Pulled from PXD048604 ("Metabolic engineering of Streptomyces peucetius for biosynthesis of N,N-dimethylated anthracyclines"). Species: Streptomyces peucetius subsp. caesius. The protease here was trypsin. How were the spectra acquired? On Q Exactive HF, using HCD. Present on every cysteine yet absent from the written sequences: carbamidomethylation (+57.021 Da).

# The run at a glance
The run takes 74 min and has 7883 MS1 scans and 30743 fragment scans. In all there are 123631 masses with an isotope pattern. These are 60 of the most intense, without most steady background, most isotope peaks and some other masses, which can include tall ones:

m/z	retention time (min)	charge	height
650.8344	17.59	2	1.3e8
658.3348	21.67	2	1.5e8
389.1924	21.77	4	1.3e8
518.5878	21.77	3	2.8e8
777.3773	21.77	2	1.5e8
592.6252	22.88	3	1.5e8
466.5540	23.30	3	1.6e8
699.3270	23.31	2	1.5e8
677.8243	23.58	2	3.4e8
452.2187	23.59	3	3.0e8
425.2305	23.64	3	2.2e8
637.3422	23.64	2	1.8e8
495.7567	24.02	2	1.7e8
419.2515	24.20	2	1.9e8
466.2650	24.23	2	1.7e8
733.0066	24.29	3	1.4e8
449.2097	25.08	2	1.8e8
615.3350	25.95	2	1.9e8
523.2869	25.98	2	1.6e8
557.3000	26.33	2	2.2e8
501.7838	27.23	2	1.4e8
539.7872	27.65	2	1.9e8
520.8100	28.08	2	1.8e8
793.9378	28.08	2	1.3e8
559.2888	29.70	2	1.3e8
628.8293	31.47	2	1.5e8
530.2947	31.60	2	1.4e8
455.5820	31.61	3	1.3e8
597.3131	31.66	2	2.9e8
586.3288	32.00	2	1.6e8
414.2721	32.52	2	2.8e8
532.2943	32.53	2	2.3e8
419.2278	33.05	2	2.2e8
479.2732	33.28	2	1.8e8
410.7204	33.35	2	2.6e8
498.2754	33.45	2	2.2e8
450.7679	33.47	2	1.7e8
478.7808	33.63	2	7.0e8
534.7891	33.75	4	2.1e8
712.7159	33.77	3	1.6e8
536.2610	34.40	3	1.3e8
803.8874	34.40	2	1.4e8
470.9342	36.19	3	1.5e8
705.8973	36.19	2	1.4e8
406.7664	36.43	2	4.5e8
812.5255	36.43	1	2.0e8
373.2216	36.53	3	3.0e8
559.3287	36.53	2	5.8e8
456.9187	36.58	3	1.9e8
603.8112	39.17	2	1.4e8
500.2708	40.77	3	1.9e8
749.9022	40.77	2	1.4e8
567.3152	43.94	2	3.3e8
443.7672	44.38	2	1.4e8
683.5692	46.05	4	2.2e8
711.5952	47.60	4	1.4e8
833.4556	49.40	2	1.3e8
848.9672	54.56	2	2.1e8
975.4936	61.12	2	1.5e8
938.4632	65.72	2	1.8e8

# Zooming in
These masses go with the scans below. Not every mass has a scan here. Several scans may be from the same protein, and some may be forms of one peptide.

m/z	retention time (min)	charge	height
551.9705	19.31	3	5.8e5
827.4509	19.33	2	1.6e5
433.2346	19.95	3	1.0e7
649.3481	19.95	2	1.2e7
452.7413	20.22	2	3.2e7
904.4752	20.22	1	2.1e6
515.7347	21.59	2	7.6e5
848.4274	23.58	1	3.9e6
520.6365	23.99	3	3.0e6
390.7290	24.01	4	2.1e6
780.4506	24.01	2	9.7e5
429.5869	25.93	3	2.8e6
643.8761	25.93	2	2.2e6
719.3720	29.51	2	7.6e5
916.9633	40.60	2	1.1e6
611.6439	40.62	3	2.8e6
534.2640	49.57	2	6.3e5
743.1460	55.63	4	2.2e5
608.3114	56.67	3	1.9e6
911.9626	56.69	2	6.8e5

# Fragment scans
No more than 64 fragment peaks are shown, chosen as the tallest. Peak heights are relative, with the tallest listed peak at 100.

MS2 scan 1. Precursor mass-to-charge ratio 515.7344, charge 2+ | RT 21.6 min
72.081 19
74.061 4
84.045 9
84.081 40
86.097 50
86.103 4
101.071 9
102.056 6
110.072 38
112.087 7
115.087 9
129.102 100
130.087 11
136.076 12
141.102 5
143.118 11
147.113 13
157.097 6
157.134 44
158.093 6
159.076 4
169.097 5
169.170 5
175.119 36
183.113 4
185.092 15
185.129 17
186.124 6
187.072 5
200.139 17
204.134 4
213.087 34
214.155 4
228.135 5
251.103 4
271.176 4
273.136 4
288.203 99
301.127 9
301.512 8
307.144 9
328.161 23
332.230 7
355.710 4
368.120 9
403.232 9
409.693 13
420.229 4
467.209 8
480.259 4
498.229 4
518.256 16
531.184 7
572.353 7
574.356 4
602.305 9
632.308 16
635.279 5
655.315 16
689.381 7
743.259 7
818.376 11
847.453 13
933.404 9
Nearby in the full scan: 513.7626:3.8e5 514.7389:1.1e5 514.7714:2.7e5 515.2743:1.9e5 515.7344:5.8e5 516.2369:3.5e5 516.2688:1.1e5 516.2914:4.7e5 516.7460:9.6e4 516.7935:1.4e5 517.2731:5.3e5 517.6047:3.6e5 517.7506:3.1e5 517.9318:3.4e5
Candidate peptides:
1. PDYHDDLR	0.99
Identified fragments: imm. L/I at 86.097, imm. H at 110.072, imm. R-NH3 at 112.087, imm. Y at 136.076, y1-NH3 at 158.093, y1 at 175.119, a2 at 185.092, b2 at 213.087, y2-NH3 at 271.176, int YH-CO at 273.136, y2 at 288.203, int YH at 301.127, y5^2 at 328.161, int HDD at 368.120, y3 at 403.232, y6^2 at 409.693, y7^2 at 467.209, y4 at 518.256, int DYHD at 531.184, y5 at 655.315, b6 at 743.259, y6 at 818.376, y7 at 933.404

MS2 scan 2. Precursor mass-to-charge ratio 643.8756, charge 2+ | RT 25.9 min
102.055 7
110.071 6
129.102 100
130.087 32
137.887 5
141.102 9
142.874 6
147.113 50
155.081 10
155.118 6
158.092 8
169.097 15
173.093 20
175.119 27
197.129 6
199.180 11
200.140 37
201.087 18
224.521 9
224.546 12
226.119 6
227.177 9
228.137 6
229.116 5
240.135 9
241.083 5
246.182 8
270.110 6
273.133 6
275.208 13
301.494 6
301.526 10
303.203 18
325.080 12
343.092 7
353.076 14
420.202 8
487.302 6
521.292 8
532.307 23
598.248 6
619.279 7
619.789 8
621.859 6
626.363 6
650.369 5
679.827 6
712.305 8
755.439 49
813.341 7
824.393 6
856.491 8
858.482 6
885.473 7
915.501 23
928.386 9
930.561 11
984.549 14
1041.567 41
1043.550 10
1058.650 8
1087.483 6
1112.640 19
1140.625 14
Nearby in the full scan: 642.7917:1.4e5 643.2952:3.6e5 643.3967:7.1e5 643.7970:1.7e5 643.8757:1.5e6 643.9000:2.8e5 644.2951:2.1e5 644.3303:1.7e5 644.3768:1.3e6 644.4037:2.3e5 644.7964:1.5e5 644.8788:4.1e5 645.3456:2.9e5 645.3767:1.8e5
Candidate peptides:
1. IIRGSLDTQGVK	0.99
Identified fragments: y1-H2O at 129.102, y1-NH3 at 130.087, y1 at 147.113, a2 at 199.180, b2 at 227.177, y2 at 246.182, y3 at 303.203, b10^2 at 521.292, y5 at 532.307, b7 at 755.439, b8 at 856.491, b9 at 984.549, b10 at 1041.567, y10-NH3 at 1043.550, a11 at 1112.640, b11 at 1140.625

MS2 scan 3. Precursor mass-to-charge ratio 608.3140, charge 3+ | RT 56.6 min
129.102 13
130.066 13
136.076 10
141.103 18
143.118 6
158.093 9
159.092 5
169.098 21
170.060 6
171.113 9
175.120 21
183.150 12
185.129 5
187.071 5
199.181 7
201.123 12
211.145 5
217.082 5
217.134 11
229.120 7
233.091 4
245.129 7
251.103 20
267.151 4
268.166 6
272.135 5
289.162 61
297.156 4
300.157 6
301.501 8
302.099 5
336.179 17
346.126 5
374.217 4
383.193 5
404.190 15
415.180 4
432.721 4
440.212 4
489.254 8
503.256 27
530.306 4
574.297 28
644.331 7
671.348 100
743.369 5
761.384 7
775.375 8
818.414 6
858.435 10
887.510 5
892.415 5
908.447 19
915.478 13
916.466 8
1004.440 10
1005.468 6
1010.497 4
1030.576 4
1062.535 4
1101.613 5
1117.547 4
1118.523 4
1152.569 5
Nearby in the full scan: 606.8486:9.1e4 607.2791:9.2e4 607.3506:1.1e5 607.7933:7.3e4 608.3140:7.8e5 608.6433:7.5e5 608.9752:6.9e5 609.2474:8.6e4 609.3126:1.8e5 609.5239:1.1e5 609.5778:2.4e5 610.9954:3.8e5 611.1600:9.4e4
Candidate peptides:
1. LGEDAKFFPFPAVDGGR	0.90
Identified fragments: int PA-CO at 141.103, a2 at 143.118, y1-NH3 at 158.093, int PA at 169.098, b2 at 171.113, y1 at 175.120, int GE at 187.071, int FP-CO at 217.134, int FP at 245.129, int PAV at 268.166, y3-NH3 at 272.135, y3 at 289.162, b3 at 300.157, int GED at 302.099, y7^2 at 336.179, int PAVD at 383.193, y4 at 404.190, b4 at 415.180, int PAVDG at 440.212, int FPFP at 489.254, y5 at 503.256, y6 at 574.297, y7 at 671.348, b7-H2O at 743.369, b7 at 761.384, y8 at 818.414, b8 at 908.447, y9 at 915.478, y10 at 1062.535, b10 at 1152.569

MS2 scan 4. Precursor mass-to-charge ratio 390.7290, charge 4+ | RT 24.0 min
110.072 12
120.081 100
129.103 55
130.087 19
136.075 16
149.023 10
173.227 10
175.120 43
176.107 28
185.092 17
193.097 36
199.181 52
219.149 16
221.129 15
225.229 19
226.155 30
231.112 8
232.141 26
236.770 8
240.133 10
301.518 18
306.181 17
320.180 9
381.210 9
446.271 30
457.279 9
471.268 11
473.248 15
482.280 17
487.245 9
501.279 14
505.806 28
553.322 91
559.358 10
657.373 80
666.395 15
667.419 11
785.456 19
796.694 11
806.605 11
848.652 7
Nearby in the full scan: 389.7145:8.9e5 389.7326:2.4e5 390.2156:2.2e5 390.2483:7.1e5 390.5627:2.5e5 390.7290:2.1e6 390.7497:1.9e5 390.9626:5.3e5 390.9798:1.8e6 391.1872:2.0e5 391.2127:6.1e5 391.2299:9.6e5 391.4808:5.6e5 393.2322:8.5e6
Candidate peptides:
1. VFTTTPKKPNSALR	0.90
Identified fragments: imm. F at 120.081, y1 at 175.120, a2 at 219.149, y6-H2O^2 at 320.180, y4 at 446.271, y8^2 at 457.279, y9^2 at 505.806, y6 at 657.373, y7 at 785.456

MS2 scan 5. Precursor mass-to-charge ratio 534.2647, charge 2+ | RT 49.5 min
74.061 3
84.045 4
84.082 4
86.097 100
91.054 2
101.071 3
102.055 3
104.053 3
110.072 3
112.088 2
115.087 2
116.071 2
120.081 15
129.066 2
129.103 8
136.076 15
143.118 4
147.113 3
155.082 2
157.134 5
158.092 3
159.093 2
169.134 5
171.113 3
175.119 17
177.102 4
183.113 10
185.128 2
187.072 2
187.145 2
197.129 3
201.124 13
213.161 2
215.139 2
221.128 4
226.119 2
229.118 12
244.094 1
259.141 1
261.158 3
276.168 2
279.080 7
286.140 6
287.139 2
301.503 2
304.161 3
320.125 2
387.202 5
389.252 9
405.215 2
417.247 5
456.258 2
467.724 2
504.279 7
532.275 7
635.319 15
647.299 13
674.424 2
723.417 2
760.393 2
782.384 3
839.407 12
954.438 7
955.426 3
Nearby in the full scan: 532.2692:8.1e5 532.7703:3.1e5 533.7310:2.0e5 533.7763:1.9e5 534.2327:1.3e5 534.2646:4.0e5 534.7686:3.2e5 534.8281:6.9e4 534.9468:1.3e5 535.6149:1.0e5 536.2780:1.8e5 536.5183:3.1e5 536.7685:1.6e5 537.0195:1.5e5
Candidate peptides:
1. LDGFMDLTR	0.99
Identified fragments: imm. T at 74.061, imm. L/I at 86.097, imm. M at 104.053, imm. R-NH3 at 112.088, imm. F at 120.081, y1-NH3 at 158.092, y1 at 175.119, int LT-CO at 187.145, int LT-H2O at 197.129, a2 at 201.124, int LT at 215.139, b2 at 229.118, y2-NH3 at 259.141, y2 at 276.168, b3 at 286.140, int DGF at 320.125, y3 at 389.252, y4 at 504.279, y5 at 635.319, y6 at 782.384, y7 at 839.407, y8 at 954.438

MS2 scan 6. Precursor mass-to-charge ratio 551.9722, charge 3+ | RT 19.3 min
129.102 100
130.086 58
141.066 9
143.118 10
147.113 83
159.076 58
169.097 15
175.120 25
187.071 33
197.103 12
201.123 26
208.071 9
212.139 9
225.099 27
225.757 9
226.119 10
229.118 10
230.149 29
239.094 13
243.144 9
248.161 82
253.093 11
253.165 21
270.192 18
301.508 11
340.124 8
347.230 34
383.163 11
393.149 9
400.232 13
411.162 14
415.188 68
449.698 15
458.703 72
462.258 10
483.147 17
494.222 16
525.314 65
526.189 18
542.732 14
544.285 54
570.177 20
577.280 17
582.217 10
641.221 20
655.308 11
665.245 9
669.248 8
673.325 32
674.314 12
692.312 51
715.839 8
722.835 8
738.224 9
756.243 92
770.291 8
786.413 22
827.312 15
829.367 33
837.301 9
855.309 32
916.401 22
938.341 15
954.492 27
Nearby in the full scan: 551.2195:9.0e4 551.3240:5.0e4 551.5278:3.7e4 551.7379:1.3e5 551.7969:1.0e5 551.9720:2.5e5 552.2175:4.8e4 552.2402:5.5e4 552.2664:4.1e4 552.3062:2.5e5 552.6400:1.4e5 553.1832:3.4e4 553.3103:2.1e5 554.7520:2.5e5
Candidate peptides:
1. VEKNKTPALEGSPQR	0.90
Identified fragments: y1 at 175.120, a2 at 201.123, b2 at 229.118, y3 at 400.232, y5 at 544.285, y6 at 673.325, y7 at 786.413, y9 at 954.492

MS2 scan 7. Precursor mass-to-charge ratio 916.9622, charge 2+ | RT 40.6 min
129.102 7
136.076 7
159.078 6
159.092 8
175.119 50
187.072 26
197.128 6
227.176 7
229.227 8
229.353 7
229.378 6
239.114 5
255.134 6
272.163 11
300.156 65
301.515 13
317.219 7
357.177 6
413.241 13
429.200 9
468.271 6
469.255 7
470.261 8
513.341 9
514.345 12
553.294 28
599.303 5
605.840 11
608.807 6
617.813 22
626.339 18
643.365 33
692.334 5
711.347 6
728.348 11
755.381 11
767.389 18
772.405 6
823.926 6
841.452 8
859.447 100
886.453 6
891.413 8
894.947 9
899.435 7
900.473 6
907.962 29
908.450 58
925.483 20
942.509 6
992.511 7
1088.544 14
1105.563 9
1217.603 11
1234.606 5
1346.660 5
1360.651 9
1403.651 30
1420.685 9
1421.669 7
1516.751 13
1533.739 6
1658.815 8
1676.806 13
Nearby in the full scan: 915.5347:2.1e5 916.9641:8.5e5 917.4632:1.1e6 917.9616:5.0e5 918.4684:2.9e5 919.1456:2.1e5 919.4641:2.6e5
Candidate peptides:
1. DAILGEEYGIEGTGPRR	0.99
Identified fragments: imm. Y at 136.076, a2 at 159.078, y1 at 175.119, b2 at 187.072, int IL at 227.176, a3 at 272.163, b3 at 300.156, int GIEG at 357.177, b4 at 413.241, int LGEE at 429.200, y4-NH3 at 468.271, b5 at 470.261, y10^2 at 553.294, b6 at 599.303, y11-H2O^2 at 608.807, y11^2 at 617.813, y6-NH3 at 626.339, y6 at 643.365, b7 at 728.348, y7-NH3 at 755.381, y14^2 at 767.389, y7 at 772.405, y15^2 at 823.926, y16^2 at 859.447, b8 at 891.413, prec-H2O^2 at 907.962, prec-NH3^2 at 908.450, y9-NH3 at 925.483, y9 at 942.509, y10-NH3 at 1088.544, y11-NH3 at 1217.603, y11 at 1234.606, y13-NH3 at 1403.651, y13 at 1420.685, y14-NH3 at 1516.751, b16 at 1658.815

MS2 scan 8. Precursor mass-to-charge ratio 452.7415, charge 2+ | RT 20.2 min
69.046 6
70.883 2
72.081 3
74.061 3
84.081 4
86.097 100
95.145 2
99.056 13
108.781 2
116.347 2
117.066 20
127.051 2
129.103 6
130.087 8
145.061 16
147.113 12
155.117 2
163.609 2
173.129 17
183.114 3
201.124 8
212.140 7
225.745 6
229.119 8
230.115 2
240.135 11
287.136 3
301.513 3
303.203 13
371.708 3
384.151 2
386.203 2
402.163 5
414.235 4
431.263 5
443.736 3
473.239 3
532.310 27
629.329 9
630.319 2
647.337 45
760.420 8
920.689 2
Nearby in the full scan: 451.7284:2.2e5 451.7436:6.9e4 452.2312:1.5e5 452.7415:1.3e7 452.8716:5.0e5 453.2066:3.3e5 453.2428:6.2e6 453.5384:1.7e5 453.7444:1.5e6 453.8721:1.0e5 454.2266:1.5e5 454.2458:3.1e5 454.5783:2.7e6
Against scan 2, the neutral mass is about 382.27 Da lighter. Shared peaks include scan 2's y1, y3 and y5.
Candidate peptides:
1. GSLDTQGVK	0.99
Identified fragments: imm. V at 72.081, imm. T at 74.061, imm. K-NH3 at 84.081, imm. L/I at 86.097, a2 at 117.066, b2-H2O at 127.051, y1-H2O at 129.103, y1-NH3 at 130.087, b2 at 145.061, y1 at 147.113, int SL-CO at 173.129, int SL-H2O at 183.114, int SL at 201.124, int LD at 229.119, int TQ at 230.115, b3-H2O at 240.135, int TQG at 287.136, y3 at 303.203, y7-H2O^2 at 371.708, int TQGV at 386.203, int DTQG at 402.163, y4-NH3 at 414.235, y4 at 431.263, prec-H2O^2 at 443.736, y5 at 532.310, y6-H2O at 629.329, y6 at 647.337, y7 at 760.420

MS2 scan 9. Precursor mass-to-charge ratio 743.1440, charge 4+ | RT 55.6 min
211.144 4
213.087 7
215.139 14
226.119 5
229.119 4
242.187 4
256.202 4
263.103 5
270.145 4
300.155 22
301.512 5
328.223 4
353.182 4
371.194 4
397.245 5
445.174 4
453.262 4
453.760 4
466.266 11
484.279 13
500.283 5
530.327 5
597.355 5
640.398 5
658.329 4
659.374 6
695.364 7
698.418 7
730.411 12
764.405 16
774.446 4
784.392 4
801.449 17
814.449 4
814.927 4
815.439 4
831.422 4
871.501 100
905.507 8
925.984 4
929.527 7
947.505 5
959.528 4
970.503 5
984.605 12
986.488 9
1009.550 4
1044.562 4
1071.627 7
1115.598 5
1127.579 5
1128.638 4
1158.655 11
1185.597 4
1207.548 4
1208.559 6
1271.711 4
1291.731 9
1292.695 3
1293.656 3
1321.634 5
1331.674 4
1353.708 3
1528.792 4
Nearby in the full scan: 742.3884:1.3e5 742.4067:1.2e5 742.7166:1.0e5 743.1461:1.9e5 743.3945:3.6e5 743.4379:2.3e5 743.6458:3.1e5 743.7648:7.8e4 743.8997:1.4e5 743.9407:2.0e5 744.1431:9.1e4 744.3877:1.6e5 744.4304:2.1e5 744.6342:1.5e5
Candidate peptides:
1. ALDLKVETKPDMTPVSEADKAAEELIR	0.99
Identified fragments: b3 at 300.155, int PDMT at 445.174, y4 at 530.327, b6 at 640.398, y5 at 659.374, y6 at 730.411, y14^2 at 764.405, y7 at 801.449, y15^2 at 814.927, y8 at 929.527, y18^2 at 986.488, y9 at 1044.562, y10 at 1115.598, y12 at 1331.674

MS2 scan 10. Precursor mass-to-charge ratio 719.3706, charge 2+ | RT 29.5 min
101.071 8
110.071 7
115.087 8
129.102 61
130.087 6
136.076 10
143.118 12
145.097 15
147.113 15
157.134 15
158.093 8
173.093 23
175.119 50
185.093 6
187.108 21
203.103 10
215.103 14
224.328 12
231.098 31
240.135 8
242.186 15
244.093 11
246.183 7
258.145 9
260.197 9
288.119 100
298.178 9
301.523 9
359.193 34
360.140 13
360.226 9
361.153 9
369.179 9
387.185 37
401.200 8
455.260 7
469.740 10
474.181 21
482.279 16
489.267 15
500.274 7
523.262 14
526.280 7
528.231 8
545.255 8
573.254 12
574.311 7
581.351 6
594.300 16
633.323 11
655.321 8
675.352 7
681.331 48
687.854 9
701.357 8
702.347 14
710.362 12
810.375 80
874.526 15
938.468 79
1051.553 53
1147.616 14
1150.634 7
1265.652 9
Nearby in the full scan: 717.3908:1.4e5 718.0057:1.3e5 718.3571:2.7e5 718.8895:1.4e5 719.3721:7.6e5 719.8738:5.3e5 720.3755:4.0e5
Candidate peptides:
1. TADVLKESAGYAGR	0.99
Identified fragments: imm. Y at 136.076, a2 at 145.097, y1-NH3 at 158.093, b2 at 173.093, y1 at 175.119, int DV-CO at 187.108, int DV at 215.103, int KE-H2O at 240.135, int LK at 242.186, int KE at 258.145, b3 at 288.119, a4 at 359.193, b4-H2O at 369.179, b4 at 387.185, y9^2 at 469.740, b5 at 500.274, y5 at 523.262, y10^2 at 526.280, y6 at 594.300, y12^2 at 633.323, y7 at 681.331, prec-H2O^2 at 710.362, y8 at 810.375, y9 at 938.468, y10 at 1051.553, y12 at 1265.652

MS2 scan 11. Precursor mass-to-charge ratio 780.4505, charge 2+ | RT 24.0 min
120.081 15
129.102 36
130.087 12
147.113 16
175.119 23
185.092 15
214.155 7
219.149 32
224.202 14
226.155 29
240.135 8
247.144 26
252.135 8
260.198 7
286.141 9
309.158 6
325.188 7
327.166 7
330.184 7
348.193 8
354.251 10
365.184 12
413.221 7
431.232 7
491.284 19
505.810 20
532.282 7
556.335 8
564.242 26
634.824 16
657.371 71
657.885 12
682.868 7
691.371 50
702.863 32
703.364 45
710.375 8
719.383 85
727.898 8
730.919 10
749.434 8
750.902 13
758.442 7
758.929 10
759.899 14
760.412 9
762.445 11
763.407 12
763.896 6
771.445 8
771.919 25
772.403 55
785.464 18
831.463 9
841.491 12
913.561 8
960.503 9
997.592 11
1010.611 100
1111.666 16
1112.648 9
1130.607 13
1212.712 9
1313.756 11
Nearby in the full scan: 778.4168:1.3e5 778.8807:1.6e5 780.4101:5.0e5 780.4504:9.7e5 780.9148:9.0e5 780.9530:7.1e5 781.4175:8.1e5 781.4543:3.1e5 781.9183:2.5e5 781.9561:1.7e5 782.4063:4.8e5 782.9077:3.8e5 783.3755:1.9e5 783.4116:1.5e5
The same neutral mass as scan 4, at another charge and at about the same time. The peaks in common include scan 4's y1, y6, y7 and y9^2.
Candidate peptides:
1. VFTTTPKKPNSALR	0.99
Identified fragments: imm. F at 120.081, y1 at 175.119, a2 at 219.149, b2 at 247.144, b3-H2O at 330.184, b3 at 348.193, int PKK at 354.251, b4-H2O at 431.232, y9^2 at 505.810, b5-H2O at 532.282, y10^2 at 556.335, y6 at 657.371, y13^2 at 730.919, prec-H2O^2 at 771.445, y7 at 785.464, y8 at 913.561, y9 at 1010.611, y10 at 1111.666, y11 at 1212.712, y12 at 1313.756

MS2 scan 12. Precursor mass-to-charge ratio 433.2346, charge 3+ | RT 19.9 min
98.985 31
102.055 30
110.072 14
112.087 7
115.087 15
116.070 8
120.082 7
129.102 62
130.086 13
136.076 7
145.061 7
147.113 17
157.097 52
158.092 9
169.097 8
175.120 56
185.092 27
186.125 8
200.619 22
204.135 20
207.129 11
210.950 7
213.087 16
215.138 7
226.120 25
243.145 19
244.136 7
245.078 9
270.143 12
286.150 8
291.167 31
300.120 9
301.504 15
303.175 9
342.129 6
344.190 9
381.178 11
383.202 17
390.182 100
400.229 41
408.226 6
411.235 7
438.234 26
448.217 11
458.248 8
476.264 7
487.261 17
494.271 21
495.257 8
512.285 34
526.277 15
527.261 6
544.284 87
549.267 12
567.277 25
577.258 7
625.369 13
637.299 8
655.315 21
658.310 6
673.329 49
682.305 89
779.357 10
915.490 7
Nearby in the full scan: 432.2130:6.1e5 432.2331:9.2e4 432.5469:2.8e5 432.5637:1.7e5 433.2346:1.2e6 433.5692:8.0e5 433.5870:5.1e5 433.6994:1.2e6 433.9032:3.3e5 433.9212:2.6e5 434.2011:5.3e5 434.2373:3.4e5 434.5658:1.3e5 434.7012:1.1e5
Compared with scan 6, this peptide measures about 356.21 Da lighter. Shared peaks include scan 6's y1, y3, y5 and y6.
Candidate peptides:
1. NKTPALEGSPQR	0.99
Identified fragments: imm. E at 102.055, imm. R-NH3 at 112.087, y1-NH3 at 158.092, y1 at 175.120, y3^2 at 200.619, b2-NH3 at 226.120, b2 at 243.145, y4^2 at 244.136, int TPA at 270.143, y2-NH3 at 286.150, y2 at 303.175, b3 at 344.190, y3-NH3 at 383.202, y3 at 400.229, y4 at 487.261, b5-H2O at 494.271, b5-NH3 at 495.257, b5 at 512.285, y5-H2O at 526.277, y5-NH3 at 527.261, y5 at 544.284, b6 at 625.369, y6-H2O at 655.315, y6 at 673.329

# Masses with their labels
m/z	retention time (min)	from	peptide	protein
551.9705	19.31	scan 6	VEKNKTPALEGSPQR	rpsL
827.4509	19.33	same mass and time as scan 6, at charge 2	VEKNKTPALEGSPQR	rpsL
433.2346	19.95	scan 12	NKTPALEGSPQR	rpsL
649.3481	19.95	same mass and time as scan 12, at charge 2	NKTPALEGSPQR	rpsL
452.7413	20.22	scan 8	GSLDTQGVK	rpsL
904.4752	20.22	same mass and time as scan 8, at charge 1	GSLDTQGVK	rpsL
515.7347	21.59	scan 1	PDYHDDLR	hisN
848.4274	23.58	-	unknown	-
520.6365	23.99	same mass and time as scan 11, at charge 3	VFTTTPKKPNSALR	rpsL
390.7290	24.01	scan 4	VFTTTPKKPNSALR	rpsL
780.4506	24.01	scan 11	VFTTTPKKPNSALR	rpsL
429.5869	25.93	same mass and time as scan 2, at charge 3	IIRGSLDTQGVK	rpsL
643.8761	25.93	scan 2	IIRGSLDTQGVK	rpsL
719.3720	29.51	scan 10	TADVLKESAGYAGR	-
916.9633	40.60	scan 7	DAILGEEYGIEGTGPRR	hisN
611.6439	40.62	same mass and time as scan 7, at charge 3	DAILGEEYGIEGTGPRR	hisN
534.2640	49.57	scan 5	LDGFMDLTR	hisN
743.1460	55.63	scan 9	ALDLKVETKPDMTPVSEADKAAEELIR	hisN
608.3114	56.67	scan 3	LGEDAKFFPFPAVDGGR	-
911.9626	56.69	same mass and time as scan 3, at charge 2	LGEDAKFFPFPAVDGGR	-

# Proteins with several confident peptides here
- Scans 1, 5, 7 and 9: 4 peptides of Histidinol-phosphatase (hisN, A0ABY6IBB6). These scans cover residues 2-9, 28-54, 64-80 and 176-184 of its 266 residues.
- Scans 2, 4, 6, 8, 11 and 12: 5 peptides of Small ribosomal subunit protein uS12 (rpsL, A0ABY6ICX0). These scans cover residues 16-30, 37-50 and 97-108 of its 123 residues.